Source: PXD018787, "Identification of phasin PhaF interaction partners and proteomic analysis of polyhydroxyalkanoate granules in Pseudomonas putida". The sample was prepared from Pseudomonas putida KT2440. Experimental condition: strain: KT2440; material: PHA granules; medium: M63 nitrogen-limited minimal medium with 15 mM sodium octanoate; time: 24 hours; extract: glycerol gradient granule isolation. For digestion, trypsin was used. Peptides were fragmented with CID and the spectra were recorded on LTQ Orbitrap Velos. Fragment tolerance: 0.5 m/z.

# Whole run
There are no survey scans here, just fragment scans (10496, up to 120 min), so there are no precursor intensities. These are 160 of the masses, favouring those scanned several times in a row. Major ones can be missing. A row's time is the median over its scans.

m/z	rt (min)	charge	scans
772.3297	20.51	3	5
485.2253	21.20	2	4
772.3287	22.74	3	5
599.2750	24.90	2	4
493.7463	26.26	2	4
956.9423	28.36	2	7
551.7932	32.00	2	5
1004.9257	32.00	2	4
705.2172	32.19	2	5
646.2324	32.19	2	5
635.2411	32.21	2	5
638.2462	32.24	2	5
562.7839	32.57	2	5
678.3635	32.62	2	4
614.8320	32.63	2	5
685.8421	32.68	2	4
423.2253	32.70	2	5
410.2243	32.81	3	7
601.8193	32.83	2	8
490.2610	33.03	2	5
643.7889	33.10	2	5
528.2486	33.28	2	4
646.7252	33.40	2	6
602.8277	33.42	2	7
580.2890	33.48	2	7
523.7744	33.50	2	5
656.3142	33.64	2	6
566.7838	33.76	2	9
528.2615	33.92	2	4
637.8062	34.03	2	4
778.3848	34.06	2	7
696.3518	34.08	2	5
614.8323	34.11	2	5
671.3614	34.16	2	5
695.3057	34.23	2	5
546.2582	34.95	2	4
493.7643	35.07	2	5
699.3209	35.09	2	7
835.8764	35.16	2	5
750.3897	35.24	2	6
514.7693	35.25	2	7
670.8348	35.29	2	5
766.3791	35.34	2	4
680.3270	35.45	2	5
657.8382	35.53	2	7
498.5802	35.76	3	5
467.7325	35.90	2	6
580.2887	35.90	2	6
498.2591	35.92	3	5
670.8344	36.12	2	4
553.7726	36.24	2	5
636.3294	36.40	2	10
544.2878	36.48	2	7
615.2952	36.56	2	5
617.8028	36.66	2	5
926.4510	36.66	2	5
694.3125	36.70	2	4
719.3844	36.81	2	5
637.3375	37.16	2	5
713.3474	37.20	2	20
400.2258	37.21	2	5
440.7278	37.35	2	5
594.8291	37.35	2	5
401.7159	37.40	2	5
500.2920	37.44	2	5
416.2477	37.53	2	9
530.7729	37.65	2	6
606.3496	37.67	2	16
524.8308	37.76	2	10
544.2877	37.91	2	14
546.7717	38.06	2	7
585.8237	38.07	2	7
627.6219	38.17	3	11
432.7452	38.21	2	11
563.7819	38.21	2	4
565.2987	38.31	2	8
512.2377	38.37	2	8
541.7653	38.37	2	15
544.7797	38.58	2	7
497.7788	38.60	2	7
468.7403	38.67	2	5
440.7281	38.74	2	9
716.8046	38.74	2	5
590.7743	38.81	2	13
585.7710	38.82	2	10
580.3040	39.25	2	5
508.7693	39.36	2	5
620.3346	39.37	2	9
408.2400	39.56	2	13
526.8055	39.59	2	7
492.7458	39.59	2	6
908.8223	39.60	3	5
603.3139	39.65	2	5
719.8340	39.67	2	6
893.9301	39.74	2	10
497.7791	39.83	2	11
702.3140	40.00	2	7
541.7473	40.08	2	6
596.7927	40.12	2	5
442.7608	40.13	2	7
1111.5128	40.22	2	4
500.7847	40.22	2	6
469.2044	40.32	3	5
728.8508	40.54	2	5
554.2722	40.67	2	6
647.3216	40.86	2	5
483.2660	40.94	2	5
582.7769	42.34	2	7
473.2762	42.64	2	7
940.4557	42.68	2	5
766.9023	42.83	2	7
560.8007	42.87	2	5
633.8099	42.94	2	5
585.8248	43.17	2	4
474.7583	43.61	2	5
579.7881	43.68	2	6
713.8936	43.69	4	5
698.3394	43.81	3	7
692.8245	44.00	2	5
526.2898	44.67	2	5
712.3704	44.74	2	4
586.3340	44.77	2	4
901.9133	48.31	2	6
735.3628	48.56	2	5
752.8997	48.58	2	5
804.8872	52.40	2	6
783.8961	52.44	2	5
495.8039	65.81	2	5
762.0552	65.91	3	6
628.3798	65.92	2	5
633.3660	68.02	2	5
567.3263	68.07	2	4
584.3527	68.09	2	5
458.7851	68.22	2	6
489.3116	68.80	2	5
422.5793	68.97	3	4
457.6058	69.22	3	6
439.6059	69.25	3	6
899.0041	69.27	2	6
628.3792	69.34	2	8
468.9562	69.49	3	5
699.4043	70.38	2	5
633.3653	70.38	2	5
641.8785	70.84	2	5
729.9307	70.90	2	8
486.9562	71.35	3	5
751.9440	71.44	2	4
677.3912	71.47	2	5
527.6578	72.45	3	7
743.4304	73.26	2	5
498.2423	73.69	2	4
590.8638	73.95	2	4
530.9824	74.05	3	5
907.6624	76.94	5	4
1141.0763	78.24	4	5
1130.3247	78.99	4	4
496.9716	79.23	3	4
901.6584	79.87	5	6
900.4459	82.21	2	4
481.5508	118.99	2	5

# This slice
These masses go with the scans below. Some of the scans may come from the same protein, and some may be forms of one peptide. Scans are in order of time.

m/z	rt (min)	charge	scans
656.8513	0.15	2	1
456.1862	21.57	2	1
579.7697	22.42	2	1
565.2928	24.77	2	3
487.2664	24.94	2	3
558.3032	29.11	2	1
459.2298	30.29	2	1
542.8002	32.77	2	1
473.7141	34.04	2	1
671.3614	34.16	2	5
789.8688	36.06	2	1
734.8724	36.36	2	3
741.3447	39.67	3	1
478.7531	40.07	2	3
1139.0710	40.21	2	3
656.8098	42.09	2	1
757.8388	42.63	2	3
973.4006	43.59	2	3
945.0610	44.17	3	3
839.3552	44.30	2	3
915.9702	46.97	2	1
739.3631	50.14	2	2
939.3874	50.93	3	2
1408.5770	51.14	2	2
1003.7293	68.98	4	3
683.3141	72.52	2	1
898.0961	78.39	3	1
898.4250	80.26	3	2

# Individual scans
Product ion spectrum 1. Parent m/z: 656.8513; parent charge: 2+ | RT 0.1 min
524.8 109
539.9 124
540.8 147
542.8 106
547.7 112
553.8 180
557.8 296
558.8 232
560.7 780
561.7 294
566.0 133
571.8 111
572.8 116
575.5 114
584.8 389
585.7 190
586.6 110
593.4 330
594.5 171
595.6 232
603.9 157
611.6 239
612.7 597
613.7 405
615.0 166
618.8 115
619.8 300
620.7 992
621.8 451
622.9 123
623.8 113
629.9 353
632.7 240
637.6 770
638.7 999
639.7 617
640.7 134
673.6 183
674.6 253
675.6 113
Likeliest peptide: unassigned

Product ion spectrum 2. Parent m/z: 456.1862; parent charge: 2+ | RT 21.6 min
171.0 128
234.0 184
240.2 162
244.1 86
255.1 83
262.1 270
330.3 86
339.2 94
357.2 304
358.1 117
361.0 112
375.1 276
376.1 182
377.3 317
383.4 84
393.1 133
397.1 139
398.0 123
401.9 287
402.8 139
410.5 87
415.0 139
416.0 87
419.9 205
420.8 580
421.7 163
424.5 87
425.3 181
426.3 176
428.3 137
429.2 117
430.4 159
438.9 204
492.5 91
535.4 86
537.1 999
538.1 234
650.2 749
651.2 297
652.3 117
Likeliest peptide: C[Carbamidomethyl]TLC[Carbamidomethyl]SDR (confidence 98%)
From: Formate dehydrogenase iron-sulfur subunit (fdoH, Q88QK1)
Fragment matches: 537.1 y4, 650.2 y5, 377.3 y3, 357.2 b3-H2O, 651.2 y5 13C, 375.1 b3, 262.1 b2, 538.1 y4 13C, 234.0 a2, 244.1 b2-H2O

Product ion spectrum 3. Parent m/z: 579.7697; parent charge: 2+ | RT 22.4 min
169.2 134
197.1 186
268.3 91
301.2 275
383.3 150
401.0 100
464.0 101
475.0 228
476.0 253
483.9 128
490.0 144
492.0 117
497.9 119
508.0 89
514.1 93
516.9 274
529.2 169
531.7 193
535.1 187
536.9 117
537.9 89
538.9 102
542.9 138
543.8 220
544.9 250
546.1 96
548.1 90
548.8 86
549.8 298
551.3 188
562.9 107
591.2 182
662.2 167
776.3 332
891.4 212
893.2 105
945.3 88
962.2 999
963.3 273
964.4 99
Likeliest peptide: PVADNATEEGR (confidence 99%)
From: Outer membrane porin F (oprF, Q88L46)
Fragment matches: 962.2 y9, 776.3 y7, 963.3 y9 13C, 891.4 y8, 197.1 b2, 591.2 y5, 662.2 y6, 383.3 b4, 490.0 y4, 169.2 a2, 268.3 b3, 945.3 y9-NH3

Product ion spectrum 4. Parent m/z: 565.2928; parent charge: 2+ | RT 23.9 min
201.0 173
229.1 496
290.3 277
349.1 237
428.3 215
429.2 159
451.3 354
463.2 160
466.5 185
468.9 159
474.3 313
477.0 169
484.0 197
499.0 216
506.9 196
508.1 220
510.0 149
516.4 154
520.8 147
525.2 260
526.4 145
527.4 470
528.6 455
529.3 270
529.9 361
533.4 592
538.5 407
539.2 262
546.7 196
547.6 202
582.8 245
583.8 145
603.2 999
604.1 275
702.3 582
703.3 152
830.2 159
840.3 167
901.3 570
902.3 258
Likeliest peptide: VEAQVE[Carbamidomethyl]AQAK (confidence 15%); else VEAQVEAQAK[Carbamidomethyl] (confidence 15%)
The site of the modification is ambiguous.
From: Outer membrane porin F (oprF, Q88L46), if the peptide is right
Fragment matches (first sequence): 603.2 y5, 702.3 y6, 901.3 y8, 229.1 b2, 527.4 b5, 451.3 y8++, 604.1 y5 13C, 902.3 y8 13C, 428.3 b4, 201.0 a2 or y2-NH3, 830.2 y7, 703.3 y6 13C

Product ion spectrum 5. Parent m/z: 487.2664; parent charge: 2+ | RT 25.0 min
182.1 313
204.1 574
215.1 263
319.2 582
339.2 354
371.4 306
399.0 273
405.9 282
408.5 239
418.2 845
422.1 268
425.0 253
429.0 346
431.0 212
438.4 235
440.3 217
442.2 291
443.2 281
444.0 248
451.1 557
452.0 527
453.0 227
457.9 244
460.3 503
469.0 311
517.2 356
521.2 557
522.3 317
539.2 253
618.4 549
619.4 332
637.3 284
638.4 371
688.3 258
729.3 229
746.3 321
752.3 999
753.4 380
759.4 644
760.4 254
Likeliest peptide: QVQTVVDGK (confidence 99%)
From: Ubiquinol--cytochrome c reductase, cytochrome c1 (petC, Q88N93)
Fragment matches: 418.2 y4, 319.2 y3, 204.1 y2, 618.4 y6, 517.2 y5, 339.2 b3-NH3, 746.3 y7, 637.3 b6-H2O, 539.2 b5-NH3, 729.3 y7-NH3, 440.3 b4-NH3

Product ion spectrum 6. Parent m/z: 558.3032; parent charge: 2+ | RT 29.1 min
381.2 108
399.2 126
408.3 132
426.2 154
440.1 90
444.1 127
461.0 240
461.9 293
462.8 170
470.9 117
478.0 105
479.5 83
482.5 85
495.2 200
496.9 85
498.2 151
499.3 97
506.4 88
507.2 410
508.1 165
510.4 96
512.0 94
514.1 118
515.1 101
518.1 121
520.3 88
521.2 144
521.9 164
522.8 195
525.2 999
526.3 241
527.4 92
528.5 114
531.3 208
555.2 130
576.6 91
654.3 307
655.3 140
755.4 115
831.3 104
Likeliest peptide: SATTTVPPSVR (confidence 99%)
From: Formate dehydrogenase iron-sulfur subunit (fdoH, Q88QK1)
Fragment matches: 654.3 y6, 655.3 y6 13C, 555.2 y5, 444.1 b5-H2O, 755.4 y7 or b8, 479.5 y9++

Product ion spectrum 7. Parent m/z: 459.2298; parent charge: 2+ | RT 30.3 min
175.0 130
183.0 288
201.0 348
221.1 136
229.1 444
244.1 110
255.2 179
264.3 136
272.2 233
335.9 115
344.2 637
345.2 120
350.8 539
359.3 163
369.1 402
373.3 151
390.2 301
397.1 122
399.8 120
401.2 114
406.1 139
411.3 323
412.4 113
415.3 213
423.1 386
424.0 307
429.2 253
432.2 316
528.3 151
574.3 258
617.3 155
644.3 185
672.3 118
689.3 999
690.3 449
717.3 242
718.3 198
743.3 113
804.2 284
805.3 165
Likeliest peptide: LDDLAKGDA (confidence 98%)
From: Ancillary SecYEG translocon subunit (PP_0855, Q88PJ5)
Fragment matches: 689.3 y7, 344.2 b3, 690.3 y7 13C, 229.1 b2, 201.0 a2, 390.2 y4, 804.2 y8, 574.3 y6, 429.2 a4, 805.3 y8 13C, 528.3 b5

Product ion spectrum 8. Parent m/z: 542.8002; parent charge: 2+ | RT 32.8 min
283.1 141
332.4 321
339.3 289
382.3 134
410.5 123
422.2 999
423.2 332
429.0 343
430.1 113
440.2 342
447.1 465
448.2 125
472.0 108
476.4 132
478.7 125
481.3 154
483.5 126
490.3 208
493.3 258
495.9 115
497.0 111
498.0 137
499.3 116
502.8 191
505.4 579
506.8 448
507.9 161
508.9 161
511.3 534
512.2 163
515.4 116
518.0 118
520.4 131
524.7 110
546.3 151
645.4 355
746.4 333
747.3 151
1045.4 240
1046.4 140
Likeliest peptide: [Gln->pyro-Glu]-QVQTVVDGKK (confidence 99%)
From: Ubiquinol--cytochrome c reductase, cytochrome c1 (petC, Q88N93)
Fragment matches: 422.2 b4-H2O, 447.1 y4, 645.4 y6, 440.2 b4, 746.4 y7, 423.2 b4-H2O 13C, 332.4 y3, 546.3 y5, 747.3 y7 13C, 448.2 y4 13C

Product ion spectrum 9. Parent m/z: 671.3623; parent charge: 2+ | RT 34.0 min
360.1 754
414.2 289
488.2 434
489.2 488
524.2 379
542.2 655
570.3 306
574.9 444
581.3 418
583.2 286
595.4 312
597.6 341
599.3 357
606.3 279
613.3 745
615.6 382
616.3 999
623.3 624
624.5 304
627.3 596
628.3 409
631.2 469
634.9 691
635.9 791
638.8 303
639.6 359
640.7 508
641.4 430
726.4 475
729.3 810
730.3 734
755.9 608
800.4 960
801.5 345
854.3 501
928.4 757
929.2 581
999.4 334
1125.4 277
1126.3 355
Likeliest peptide: LAASAQALQQGGAR (confidence 99%)
From: Esterase EstP (estP, Q88QS0)
Fragment matches: 616.3 y6, 800.4 y8, 729.3 y7, 928.4 y9, 360.1 y4, 613.3 b7, 542.2 b6, 854.3 b9, 726.4 b8, 488.2 y5, 801.5 y8 13C, 999.4 y10, 414.2 b5, 606.3 y13-H2O++ or y13-NH3++

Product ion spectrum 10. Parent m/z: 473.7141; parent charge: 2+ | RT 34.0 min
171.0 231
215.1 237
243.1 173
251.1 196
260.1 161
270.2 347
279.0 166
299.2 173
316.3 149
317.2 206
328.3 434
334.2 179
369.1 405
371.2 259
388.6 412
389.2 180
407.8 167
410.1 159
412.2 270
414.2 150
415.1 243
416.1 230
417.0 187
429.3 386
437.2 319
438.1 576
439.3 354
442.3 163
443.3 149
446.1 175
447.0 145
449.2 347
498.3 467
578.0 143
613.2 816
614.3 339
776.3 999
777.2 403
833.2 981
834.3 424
Likeliest peptide: LGYDEVHN (confidence 99%)
From: Outer membrane porin F (oprF, Q88L46)
Fragment matches: 776.3 y6, 833.2 y7, 613.2 y5, 498.3 y4, 834.3 y7 13C, 388.6 y6++, 369.1 y3, 777.2 y6 13C, 270.2 y2, 449.2 b4, 614.3 y5 13C, 171.0 b2, 334.2 b3

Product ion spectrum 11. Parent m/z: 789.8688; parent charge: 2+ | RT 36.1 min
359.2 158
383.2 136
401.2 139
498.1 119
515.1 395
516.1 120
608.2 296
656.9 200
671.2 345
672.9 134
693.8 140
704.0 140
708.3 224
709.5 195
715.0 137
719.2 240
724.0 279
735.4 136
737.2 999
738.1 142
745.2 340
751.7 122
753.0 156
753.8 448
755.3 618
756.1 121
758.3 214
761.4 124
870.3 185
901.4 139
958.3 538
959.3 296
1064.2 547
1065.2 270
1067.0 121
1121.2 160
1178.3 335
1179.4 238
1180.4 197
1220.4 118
Likeliest peptide: VDSVGYGETRPVADN (confidence 99%)
From: Outer membrane porin F (oprF, Q88L46)
Fragment matches: 1064.2 b10, 958.3 y9, 515.1 y5, 671.2 y6, 1178.3 y11, 959.3 y9 13C, 1065.2 b10 13C, 1179.4 y11 13C, 1121.2 y10, 901.4 y8, 383.2 b4-H2O, 516.1 y5 13C, 498.1 y5-NH3

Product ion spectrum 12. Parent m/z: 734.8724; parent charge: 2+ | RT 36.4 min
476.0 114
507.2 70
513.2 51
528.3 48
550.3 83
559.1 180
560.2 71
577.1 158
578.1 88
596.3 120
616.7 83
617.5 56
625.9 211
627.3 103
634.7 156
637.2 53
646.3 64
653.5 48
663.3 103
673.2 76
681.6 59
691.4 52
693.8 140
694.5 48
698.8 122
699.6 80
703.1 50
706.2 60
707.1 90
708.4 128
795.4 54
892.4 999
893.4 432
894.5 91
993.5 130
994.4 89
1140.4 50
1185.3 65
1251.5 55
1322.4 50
Likeliest peptide: AEQM[Oxidation]TPAPPQLAAK (confidence 99%)
From: serine-type D-Ala-D-Ala carboxypeptidase (dacA, Q88DM2)
Fragment matches: 892.4 y9, 893.4 y9 13C, 625.9 y12-H2O++, 559.1 b5-H2O, 577.1 b5, 634.7 y12++, 993.5 y10, 476.0 b4, 627.3 y6, 994.4 y10 13C, 699.6 y13++, 646.3 a6, 706.2 y7-H2O, 1251.5 b12, 795.4 y8, 513.2 y5-NH3, 1322.4 b13, 1140.4 y11

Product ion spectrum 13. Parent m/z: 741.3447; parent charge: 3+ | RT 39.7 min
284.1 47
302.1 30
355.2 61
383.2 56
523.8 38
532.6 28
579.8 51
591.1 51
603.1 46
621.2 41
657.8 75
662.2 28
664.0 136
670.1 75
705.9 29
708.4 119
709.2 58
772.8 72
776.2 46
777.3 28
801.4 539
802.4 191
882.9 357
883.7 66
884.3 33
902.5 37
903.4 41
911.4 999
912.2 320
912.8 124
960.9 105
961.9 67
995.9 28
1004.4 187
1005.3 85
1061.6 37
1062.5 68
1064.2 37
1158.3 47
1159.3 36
Relative to scan 3, this peptide measures about 1063.49 Da heavier. The peaks in common include scan 3's y5, y6 and y7.
Likeliest peptide: VDSVGYGETRPVADNATEEGR (confidence 99%)
From: Outer membrane porin F (oprF, Q88L46)
Fragment matches: 911.4 y17++, 801.4 y15++, 882.9 y16++, 1004.4 y19++, 708.4 y13++ or y20+++, 960.9 y18++, 383.2 b4-H2O, 579.8 y11++, 591.1 y5, 284.1 b3-H2O, 776.2 y7, 621.2 b6, 523.8 b10-H2O++, 1061.6 y10, 302.1 b3, 662.2 y6, 777.3 y7 13C

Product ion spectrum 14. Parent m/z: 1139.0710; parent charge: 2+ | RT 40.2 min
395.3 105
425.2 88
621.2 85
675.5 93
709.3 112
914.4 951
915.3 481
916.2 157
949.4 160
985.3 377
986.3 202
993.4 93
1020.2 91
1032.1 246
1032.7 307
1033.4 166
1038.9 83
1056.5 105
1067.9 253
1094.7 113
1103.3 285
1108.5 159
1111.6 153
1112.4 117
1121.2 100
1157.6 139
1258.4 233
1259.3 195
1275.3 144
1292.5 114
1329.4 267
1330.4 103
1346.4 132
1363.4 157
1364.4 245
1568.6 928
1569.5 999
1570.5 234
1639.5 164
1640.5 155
Likeliest peptide: AAAPQAQAPAAATTAAPGAVDEAAGK (confidence 90%)
From: Imelysin-like domain-containing protein (PP_0913, Q88PD7)
Fragment matches: 1569.5 y18 13C, 914.4 y10, 1568.6 y18, 915.3 y10 13C, 985.3 y11, 1032.7 y23++, 1103.3 b13-NH3 or y25++, 1329.4 y15, 1067.9 y24++, 1258.4 y14, 986.3 y11 13C, 1259.3 y14 13C, 1639.5 y19, 1363.4 b16, 1640.5 y19 13C, 1157.6 y13, 1346.4 b16-NH3, 1292.5 b15, 709.3 b8, 1056.5 y12, 1330.4 y15 13C, 621.2 b7-NH3

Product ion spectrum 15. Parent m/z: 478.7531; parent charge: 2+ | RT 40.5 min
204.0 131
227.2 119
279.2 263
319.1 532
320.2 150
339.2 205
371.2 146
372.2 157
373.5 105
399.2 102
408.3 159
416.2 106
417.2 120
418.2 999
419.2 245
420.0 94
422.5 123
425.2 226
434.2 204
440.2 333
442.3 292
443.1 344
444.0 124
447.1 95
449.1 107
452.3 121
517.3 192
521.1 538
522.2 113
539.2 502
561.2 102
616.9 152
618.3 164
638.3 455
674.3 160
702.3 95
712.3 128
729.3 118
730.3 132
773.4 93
Against scan 5, this peptide measures about 17.03 Da lighter. The peaks in common include scan 5's y2, y3, y4, y5 and y6.
Likeliest peptide: [Gln->pyro-Glu]-QVQTVVDGK (confidence 99%)
From: Ubiquinol--cytochrome c reductase, cytochrome c1 (petC, Q88N93)
Fragment matches: 418.2 y4, 521.1 b5-H2O, 319.1 y3, 539.2 b5, 638.3 b6, 440.2 b4, 419.2 y4 13C, 339.2 b3, 517.3 y5, 618.3 y6, 204.0 y2

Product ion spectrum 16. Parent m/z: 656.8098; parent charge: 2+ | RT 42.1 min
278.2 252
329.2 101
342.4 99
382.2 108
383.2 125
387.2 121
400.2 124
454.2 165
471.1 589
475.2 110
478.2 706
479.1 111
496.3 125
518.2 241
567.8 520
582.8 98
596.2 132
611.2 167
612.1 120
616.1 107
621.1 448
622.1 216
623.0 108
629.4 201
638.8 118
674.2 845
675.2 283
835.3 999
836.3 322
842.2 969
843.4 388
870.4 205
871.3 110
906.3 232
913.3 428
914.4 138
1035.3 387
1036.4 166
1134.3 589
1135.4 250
Likeliest peptide: QAEAAPAPVAEVC[Carbamidomethyl] (confidence 99%)
From: Outer membrane porin F (oprF, Q88L46)
Fragment matches: 835.3 b9, 842.2 y8, 674.2 y6, 478.2 y4, 1134.3 b12, 471.1 b5, 913.3 y9, 843.4 y8 13C, 1035.3 b11, 836.3 b9 13C, 675.2 y6 13C, 278.2 y2, 1135.4 b12 13C, 906.3 b10, 611.2 a7, 1036.4 b11 13C, 454.2 b5-NH3, 914.4 y9 13C, 383.2 b4-NH3, 400.2 b4, 479.1 y4 13C, 382.2 b4-H2O, 329.2 b3

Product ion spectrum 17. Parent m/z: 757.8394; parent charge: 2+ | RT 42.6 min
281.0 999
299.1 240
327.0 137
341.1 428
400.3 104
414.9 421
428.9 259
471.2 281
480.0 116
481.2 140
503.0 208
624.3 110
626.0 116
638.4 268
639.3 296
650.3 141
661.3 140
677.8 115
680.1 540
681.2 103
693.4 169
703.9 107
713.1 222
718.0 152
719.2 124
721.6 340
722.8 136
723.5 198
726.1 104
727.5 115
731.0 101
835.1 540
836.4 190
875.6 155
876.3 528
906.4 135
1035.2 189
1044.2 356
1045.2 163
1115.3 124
Compared with scan 16, this peptide measures about 202.06 Da heavier. Recurring here: that scan's b4, b5, b9, b10 and b11. Moved by the same mass: that scan's y2 to 480.0 (y4 here), y4 to 680.1 (y6 here), y6 to 876.3 (y8 here), y8 to 1044.2 (y10 here), y9 to 1115.3 (y11 here).
Likeliest peptide: QAEAAPAPVAEVC[Carbamidomethyl]SD (confidence 80%)
From: Outer membrane porin F (oprF, Q88L46), if the peptide is right
Fragment matches: 680.1 y6, 835.1 b9, 876.3 y8, 1044.2 y10, 639.3 b7, 471.2 b5, 1035.2 b11, 1045.2 y10 13C, 906.4 b10, 719.2 b8-NH3, 1115.3 y11, 480.0 y4, 400.3 b4, 681.2 y6 13C

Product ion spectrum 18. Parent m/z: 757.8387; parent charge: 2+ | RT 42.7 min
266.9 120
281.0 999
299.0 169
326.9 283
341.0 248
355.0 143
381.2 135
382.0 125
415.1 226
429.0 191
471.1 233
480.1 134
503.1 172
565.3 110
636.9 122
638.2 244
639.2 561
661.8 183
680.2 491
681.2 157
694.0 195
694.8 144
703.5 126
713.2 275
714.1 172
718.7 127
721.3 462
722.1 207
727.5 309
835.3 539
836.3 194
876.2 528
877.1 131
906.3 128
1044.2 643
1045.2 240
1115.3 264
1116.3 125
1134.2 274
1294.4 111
Compared with scan 16, this peptide measures about 202.06 Da heavier. Recurring here: that scan's b5, b9, b10 and b12. Moved by the same mass: that scan's y2 to 480.1 (y4 here), y4 to 680.2 (y6 here), y6 to 876.2 (y8 here), y8 to 1044.2 (y10 here), y9 to 1115.3 (y11 here).
Likeliest peptide: QAEAAPAPVAEVC[Carbamidomethyl]SD (confidence 99%)
From: Outer membrane porin F (oprF, Q88L46)
Fragment matches: 1044.2 y10, 639.2 b7, 835.3 b9, 876.2 y8, 680.2 y6, 1134.2 b12, 1115.3 y11, 1045.2 y10 13C, 471.1 b5, 836.3 b9 13C, 681.2 y6 13C, 480.1 y4, 877.1 y8 13C, 906.3 b10, 1116.3 y11 13C, 1294.4 b13

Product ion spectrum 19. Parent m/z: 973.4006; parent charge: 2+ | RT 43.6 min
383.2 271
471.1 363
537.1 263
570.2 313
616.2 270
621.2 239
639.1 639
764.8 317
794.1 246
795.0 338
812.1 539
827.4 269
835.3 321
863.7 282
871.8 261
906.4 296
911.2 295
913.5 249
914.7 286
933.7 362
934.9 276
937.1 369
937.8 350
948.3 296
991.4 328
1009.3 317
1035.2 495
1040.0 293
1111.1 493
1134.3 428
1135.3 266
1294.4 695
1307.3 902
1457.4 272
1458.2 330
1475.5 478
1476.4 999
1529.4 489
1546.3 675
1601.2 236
Against scan 18, this peptide measures about 431.12 Da heavier. Shared peaks include that scan's b5, b7, b9, b10, b12 and b13. Shifted by that mass: scan 18's y4 to 911.2 (y8 here), y6 to 1111.1 (y10 here), y8 to 1307.3 (y12 here), y10 to 1475.5 (y14 here), y11 to 1546.3 (y15 here).
Likeliest peptide: QAEAAPAPVAEVC[Carbamidomethyl]SDSDND (confidence 90%)
From: Outer membrane porin F (oprF, Q88L46)
Fragment matches: 1307.3 y12, 1294.4 b13, 1546.3 y15, 639.1 b7, 812.1 y7, 1035.2 b11, 1111.1 y10, 1475.5 y14, 1134.3 b12, 471.1 b5, 835.3 b9, 906.4 b10, 911.2 y8, 1040.0 y9, 1457.4 y14-H2O, 383.2 b4-NH3, 1135.3 b12 13C, 794.1 y7-H2O, 621.2 b7-H2O

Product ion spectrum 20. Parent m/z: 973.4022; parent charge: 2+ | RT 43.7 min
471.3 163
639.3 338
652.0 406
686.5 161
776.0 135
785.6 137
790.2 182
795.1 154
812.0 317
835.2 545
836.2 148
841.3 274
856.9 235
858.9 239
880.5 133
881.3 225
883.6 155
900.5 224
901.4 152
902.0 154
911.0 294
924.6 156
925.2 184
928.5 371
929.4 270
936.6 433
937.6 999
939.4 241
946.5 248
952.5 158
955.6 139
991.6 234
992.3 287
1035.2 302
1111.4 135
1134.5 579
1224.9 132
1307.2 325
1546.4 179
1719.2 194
Same precursor as scan 19 and at about the same time. The peaks in common include that scan's b9, b11, b12, y7, y8, y10, y12 and y15.
Likeliest peptide: QAEAAPAPVAEVC[Carbamidomethyl]SDSDND (confidence 90%)
From: Outer membrane porin F (oprF, Q88L46)
Fragment matches: 1134.5 b12, 835.2 b9, 652.0 y6, 639.3 b7, 1307.2 y12, 812.0 y7, 1035.2 b11, 911.0 y8, 1546.4 y15, 795.1 y7-NH3, 836.2 b9 13C, 1111.4 y10

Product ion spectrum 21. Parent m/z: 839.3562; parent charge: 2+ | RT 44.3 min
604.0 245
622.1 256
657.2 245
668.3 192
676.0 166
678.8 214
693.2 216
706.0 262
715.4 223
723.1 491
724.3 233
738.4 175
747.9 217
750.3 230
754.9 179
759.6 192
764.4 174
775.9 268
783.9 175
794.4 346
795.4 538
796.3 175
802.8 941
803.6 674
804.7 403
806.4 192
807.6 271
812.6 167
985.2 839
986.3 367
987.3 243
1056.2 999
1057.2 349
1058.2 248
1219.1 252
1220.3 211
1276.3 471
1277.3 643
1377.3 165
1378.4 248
Likeliest peptide: N[Deamidated]GQTGYAFDNNGGYAK (confidence 65%); else NGQ[Deamidated]TGYAFDNNGGYAK (confidence 10%)
The site of the modification is ambiguous.
From: Outer-membrane porin E (oprE, Q88R99), if the peptide is right
Fragment matches (first sequence): 1056.2 y10, 985.2 y9, 723.1 y7, 1276.3 y12, 986.3 y9 13C, 1057.2 y10 13C, 622.1 b6, 1219.1 y11, 604.0 b6-H2O, 724.3 y7 13C, 693.2 b7, 1220.3 y11 13C, 676.0 b7-NH3, 1377.3 y13

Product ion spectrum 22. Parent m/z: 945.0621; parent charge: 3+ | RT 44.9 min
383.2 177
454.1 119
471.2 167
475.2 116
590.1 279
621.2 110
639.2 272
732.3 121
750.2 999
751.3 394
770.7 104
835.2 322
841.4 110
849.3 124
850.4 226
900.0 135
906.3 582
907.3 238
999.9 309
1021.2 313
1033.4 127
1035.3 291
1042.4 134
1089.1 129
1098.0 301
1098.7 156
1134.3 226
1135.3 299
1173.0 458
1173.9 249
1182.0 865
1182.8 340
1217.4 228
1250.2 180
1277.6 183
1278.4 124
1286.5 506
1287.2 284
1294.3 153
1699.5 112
Compared with scan 20, this peptide measures about 887.37 Da heavier. Shared peaks include that scan's b7, b9, b11 and b12. Shifted by that mass: that scan's y7 to 1699.5 (y15 here).
Likeliest peptide: QAEAAPAPVAEVC[Carbamidomethyl]SDSDNDGVC[Carbamidomethyl]DNVDK (confidence 99%)
From: Outer membrane porin F (oprF, Q88L46)
Fragment matches: 750.2 y6, 1182.0 y22++, 906.3 y8 or b10, 1286.5 b25++, 1173.0 y22-H2O++, 751.3 y6 13C, 835.2 b9, 1021.2 y9, 999.9 y18++, 1098.0 y20++, 1135.3 y10, 1035.3 b11, 590.1 y5, 639.2 b7, 1217.4 y23++, 850.4 y15++, 1134.3 b12, 1277.6 b25-H2O++, 1250.2 y11, 471.2 b5, 1294.3 b13, 900.0 y16++, 1042.4 b21++, 1033.4 b21-H2O++, 849.3 y7, 454.1 b5-NH3 or y8++, 475.2 y4, 1699.5 y15, 621.2 b7-H2O, 770.7 y14++

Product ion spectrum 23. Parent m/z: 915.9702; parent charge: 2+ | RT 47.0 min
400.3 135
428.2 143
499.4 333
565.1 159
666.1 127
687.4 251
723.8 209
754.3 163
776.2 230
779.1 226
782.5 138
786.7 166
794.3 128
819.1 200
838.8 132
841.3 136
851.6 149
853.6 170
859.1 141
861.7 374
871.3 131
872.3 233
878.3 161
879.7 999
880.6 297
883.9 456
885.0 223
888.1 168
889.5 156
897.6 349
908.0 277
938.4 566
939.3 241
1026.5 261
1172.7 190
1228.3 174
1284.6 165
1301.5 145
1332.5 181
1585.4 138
Likeliest peptide: LQASM[Oxidation]TMNPQLTAPIAK (confidence 85%); else LQASMTM[Oxidation]NPQLTAPIAK (confidence 10%)
The site of the modification is ambiguous.
From: serine-type D-Ala-D-Ala carboxypeptidase (dacA, Q88DM2)
Fragment matches (first sequence): 938.4 y9, 499.4 y5, 939.3 y9 13C, 779.1 b7, 1332.5 b12, 1284.6 y12, 428.2 y4, 841.3 y8, 400.3 b4

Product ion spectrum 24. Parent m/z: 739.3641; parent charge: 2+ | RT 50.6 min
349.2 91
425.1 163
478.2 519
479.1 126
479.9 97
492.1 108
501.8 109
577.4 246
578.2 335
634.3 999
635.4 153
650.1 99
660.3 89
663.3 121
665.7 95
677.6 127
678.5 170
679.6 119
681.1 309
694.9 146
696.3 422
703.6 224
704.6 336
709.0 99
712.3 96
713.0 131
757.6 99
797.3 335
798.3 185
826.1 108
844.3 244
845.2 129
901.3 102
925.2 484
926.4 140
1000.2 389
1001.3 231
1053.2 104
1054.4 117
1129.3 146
Likeliest peptide: [Gln->pyro-Glu]-QVLTQQYGVESSR (confidence 99%)
From: Outer membrane porin F (oprF, Q88L46)
Fragment matches: 634.3 y6, 478.2 y4, 925.2 y8, 1000.2 b9, 797.3 y7, 578.2 y10++, 681.1 b6, 844.3 b7, 1001.3 b9 13C, 798.3 y7 13C, 425.1 b4, 635.4 y6 13C, 1129.3 b10, 926.4 y8 13C, 845.2 b7 13C, 479.1 y4 13C, 663.3 b6-H2O, 1053.2 y9, 901.3 b8, 349.2 y3

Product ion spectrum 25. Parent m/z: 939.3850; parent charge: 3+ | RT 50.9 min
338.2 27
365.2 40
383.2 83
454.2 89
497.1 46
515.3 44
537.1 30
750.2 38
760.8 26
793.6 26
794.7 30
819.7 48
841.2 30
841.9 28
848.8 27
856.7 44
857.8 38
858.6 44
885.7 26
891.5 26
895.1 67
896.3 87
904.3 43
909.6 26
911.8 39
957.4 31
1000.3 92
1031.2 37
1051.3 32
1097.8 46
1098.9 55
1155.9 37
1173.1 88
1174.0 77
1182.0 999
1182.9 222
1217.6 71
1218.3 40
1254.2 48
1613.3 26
Compared with scan 22, the neutral mass is about 17.03 Da lighter. The peaks in common include scan 22's y6, y18++, y20++, y22++ and y23++. Shifted by that mass: that scan's b5 to 454.2.
Likeliest peptide: [Gln->pyro-Glu]-QAEAAPAPVAEVC[Carbamidomethyl]SDSDNDGVC[Carbamidomethyl]DNVDK (confidence 60%)
From: Outer membrane porin F (oprF, Q88L46), if the peptide is right
Fragment matches: 1182.0 y22++, 1000.3 y18++, 454.2 b5, 1173.1 y22-H2O++, 383.2 b4, 1217.6 y23++, 1097.8 y20++, 365.2 b4-H2O, 750.2 y6

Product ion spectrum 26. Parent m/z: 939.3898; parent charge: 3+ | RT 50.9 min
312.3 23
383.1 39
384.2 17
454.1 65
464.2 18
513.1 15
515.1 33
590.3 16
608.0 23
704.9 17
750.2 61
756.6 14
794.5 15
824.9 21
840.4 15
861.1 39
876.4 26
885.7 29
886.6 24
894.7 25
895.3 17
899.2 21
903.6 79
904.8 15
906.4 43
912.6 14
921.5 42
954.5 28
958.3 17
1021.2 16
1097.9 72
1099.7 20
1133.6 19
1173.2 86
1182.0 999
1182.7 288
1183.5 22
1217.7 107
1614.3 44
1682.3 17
Relative to scan 22, the neutral mass is about 17.02 Da lighter. The peaks in common include scan 22's y5, y6, y20++, y22++ and y23++. Moved by the same mass: that scan's b5 to 454.1.
Likeliest peptide: [Gln->pyro-Glu]-QAEAAPAPVAEVC[Carbamidomethyl]SDSDNDGVC[Carbamidomethyl]DNVDK (confidence 90%)
From: Outer membrane porin F (oprF, Q88L46)
Fragment matches: 1182.0 y22++, 1217.7 y23++, 1173.2 y22-H2O++, 1097.9 y20++, 454.1 b5, 750.2 y6, 906.4 y8, 383.1 b4, 590.3 y5

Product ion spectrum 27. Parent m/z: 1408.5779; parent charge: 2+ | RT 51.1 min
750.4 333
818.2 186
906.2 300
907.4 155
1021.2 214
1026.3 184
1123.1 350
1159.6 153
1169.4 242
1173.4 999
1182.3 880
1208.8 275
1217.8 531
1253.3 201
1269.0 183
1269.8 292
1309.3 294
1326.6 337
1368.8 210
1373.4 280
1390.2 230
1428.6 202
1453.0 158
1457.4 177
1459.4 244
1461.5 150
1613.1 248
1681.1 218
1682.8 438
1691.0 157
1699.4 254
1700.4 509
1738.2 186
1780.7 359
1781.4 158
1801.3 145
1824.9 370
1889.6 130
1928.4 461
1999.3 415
Same neutral mass as scan 26, in a different charge state and at about the same time. Recurring here: that scan's y6, y8, y22++ and y23++.
Likeliest peptide: [Gln->pyro-Glu]-QAEAAPAPVAEVC[Carbamidomethyl]SDSDNDGVC[Carbamidomethyl]DNVDK (confidence 90%)
From: Outer membrane porin F (oprF, Q88L46)
Fragment matches: 1182.3 y22++, 1217.8 y23++, 750.4 y6, 906.2 y8, 1699.4 y15, 1021.2 y9, 1253.3 y24++, 818.2 b9, 1781.4 y16-NH3, 907.4 y8 13C, 1461.5 b15-H2O

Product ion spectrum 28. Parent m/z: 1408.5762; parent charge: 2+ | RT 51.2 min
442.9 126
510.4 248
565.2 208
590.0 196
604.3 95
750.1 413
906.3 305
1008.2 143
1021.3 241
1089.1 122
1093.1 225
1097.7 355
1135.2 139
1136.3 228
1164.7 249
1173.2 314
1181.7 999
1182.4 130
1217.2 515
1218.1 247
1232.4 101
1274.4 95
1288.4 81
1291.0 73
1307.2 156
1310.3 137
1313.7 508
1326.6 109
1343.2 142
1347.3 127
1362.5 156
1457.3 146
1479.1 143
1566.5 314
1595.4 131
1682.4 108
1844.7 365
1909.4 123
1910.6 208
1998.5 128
Same precursor as scan 27 and at about the same time. Shared peaks include that scan's y6, y8 and y9.
Likeliest peptide: [Gln->pyro-Glu]-QAEAAPAPVAEVC[Carbamidomethyl]SDSDNDGVC[Carbamidomethyl]DNVDK (confidence 90%)
From: Outer membrane porin F (oprF, Q88L46)
Fragment matches: 1181.7 y22++, 1217.2 y23++, 750.1 y6, 1097.7 y20++, 1566.5 b16, 906.3 y8, 1021.3 y9, 1910.6 b19, 590.0 y5, 1135.2 y10, 1998.5 y18, 1682.4 y15-NH3, 1232.4 y11-H2O

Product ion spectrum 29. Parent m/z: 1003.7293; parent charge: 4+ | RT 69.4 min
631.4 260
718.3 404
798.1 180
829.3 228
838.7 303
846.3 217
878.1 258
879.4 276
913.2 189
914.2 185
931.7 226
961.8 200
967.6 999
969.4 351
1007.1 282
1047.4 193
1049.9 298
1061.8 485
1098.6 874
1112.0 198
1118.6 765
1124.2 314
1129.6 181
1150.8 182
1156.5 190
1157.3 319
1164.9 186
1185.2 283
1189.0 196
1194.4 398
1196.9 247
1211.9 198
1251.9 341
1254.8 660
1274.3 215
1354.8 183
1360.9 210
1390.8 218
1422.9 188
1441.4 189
Likeliest peptide: GSNTALDAVYHFNNPYDAIRPYVSAGFSHQSLGQTGR via the M+1 peak (confidence 85%)
From: Outer membrane porin F (oprF, Q88L46)
Fragment matches: 1098.6 b30+++, 1118.6 y30+++, 1061.8 y28+++, 718.3 y7, 1194.4 y32+++, 1251.9 y34+++, 1124.2 y21++, 1007.1 y27+++, 631.4 y6, 829.3 b9, 1390.8 b13, 846.3 y8, 1156.5 y31+++, 913.2 b25+++, 1441.4 y26++, 1129.6 b11

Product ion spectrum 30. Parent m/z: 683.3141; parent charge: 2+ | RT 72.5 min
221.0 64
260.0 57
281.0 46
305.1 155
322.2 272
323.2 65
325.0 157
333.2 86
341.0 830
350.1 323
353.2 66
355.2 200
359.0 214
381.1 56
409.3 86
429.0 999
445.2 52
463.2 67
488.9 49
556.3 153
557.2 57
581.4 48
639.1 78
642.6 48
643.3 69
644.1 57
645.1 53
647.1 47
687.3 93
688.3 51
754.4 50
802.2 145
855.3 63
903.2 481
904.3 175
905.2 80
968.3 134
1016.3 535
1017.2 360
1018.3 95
Likeliest peptide: WYITDMFYAR (confidence 99%)
From: Outer membrane porin F (oprF, Q88L46)
Fragment matches: 1016.3 y8, 903.2 y7, 1017.2 y8 13C, 350.1 b2, 322.2 a2, 904.3 y7 13C, 556.3 y4, 802.2 y6, 687.3 y5, 409.3 y3, 463.2 b3, 557.2 y4 13C, 445.2 b3-H2O, 688.3 y5 13C

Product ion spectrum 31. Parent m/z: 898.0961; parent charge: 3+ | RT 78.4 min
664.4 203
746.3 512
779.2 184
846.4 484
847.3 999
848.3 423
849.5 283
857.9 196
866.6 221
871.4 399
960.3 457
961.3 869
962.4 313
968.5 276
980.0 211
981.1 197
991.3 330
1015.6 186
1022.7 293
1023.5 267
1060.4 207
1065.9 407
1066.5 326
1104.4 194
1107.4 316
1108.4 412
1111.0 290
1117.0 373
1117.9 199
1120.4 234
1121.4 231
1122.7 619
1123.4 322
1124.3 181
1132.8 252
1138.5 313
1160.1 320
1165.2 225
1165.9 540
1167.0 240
Likeliest peptide: DFKNDGNLFGGSIGYFLTDDVELR (confidence 90%)
From: Outer membrane porin F (oprF, Q88L46)
Fragment matches: 847.3 y7, 746.3 y6, 960.3 y8, 848.3 y7 13C, 1108.4 b10, 1107.4 y9, 1138.5 b21++, 664.4 y11++, 857.9 b16-H2O++

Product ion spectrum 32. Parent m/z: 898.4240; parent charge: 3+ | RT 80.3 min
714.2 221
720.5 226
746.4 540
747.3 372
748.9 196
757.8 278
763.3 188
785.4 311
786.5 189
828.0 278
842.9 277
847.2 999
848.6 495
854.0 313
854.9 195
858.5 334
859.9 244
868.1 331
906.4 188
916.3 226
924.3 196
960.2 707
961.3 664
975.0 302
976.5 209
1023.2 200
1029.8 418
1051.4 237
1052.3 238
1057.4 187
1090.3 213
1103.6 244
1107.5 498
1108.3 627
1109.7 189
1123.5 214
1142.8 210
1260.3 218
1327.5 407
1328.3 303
Likeliest peptide: DFKN[Deamidated]DGNLFGGSIGYFLTDDVELR (confidence 45%); else DFKNDGN[Deamidated]LFGGSIGYFLTDDVELR (confidence 35%)
The site of the modification is ambiguous.
From: Outer membrane porin F (oprF, Q88L46), if the peptide is right
Fragment matches (first sequence): 847.2 y7, 960.2 y8, 746.4 y6, 1107.5 y9, 1327.5 y11, 1052.3 b9, 1260.3 b23++, 1090.3 y9-NH3, 924.3 b17++

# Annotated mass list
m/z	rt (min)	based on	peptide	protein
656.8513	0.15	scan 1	unknown	-
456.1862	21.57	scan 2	C[Carbamidomethyl]TLC[Carbamidomethyl]SDR	fdoH
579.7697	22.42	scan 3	PVADNATEEGR	oprF
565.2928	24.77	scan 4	VEAQVE[Carbamidomethyl]AQAK (only a guess)	oprF, if the peptide is right
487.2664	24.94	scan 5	QVQTVVDGK	petC
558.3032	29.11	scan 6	SATTTVPPSVR	fdoH
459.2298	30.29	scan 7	LDDLAKGDA	Ancillary SecYEG translocon subunit (Q88PJ5)
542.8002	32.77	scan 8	[Gln->pyro-Glu]-QVQTVVDGKK	petC
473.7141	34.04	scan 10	LGYDEVHN	oprF
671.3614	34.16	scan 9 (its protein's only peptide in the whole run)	LAASAQALQQGGAR	estP (rests on one peptide)
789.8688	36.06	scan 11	VDSVGYGETRPVADN	oprF
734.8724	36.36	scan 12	AEQM[Oxidation]TPAPPQLAAK	dacA
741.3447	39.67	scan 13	VDSVGYGETRPVADNATEEGR	oprF
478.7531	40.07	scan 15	[Gln->pyro-Glu]-QVQTVVDGK	petC
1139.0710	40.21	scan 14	AAAPQAQAPAAATTAAPGAVDEAAGK	Imelysin-like domain-containing protein (Q88PD7)
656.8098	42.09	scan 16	QAEAAPAPVAEVC[Carbamidomethyl]	oprF
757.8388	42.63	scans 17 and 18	QAEAAPAPVAEVC[Carbamidomethyl]SD	oprF
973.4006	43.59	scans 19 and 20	QAEAAPAPVAEVC[Carbamidomethyl]SDSDND	oprF
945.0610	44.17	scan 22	QAEAAPAPVAEVC[Carbamidomethyl]SDSDNDGVC[Carbamidomethyl]DNVDK	oprF
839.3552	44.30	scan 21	N[Deamidated]GQTGYAFDNNGGYAK (uncertain)	oprE, if the peptide is right
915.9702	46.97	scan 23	LQASM[Oxidation]TMNPQLTAPIAK (site uncertain)	dacA
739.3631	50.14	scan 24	[Gln->pyro-Glu]-QVLTQQYGVESSR	oprF
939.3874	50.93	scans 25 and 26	[Gln->pyro-Glu]-QAEAAPAPVAEVC[Carbamidomethyl]SDSDNDGVC[Carbamidomethyl]DNVDK	oprF
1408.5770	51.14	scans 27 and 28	[Gln->pyro-Glu]-QAEAAPAPVAEVC[Carbamidomethyl]SDSDNDGVC[Carbamidomethyl]DNVDK	oprF
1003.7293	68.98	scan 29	GSNTALDAVYHFNNPYDAIRPYVSAGFSHQSLGQTGR via the M+1 peak	oprF
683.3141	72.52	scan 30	WYITDMFYAR	oprF
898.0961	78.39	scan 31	DFKNDGNLFGGSIGYFLTDDVELR	oprF
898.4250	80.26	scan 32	DFKN[Deamidated]DGNLFGGSIGYFLTDDVELR (only a guess)	oprF, if the peptide is right

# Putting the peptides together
- Scans 2 and 6: 2 peptides of Formate dehydrogenase iron-sulfur subunit (fdoH, Q88QK1). These scans cover residues 10-20 and 156-162 of its 316 residues.
- Scans 3, 10, 11, 13, 16, 18, 19, 20, 22, 24, 26, 27, 28, 29, 30 and 31: 12 peptides of Outer membrane porin F (oprF, Q88L46). These scans cover residues 46-77, 88-124, 141-150, 182-208 and 296-329 of its 344 residues. Scans 4, 17, 25 and 32 may belong here too.
- Scans 5, 8 and 15: 2 peptides of Ubiquinol--cytochrome c reductase, cytochrome c1 (petC, Q88N93). These scans cover residues 166-175 of its 259 residues.
- Scans 12 and 23: 2 peptides of serine-type D-Ala-D-Ala carboxypeptidase (dacA, Q88DM2). These scans cover residues 25-38 and 321-337 of its 386 residues.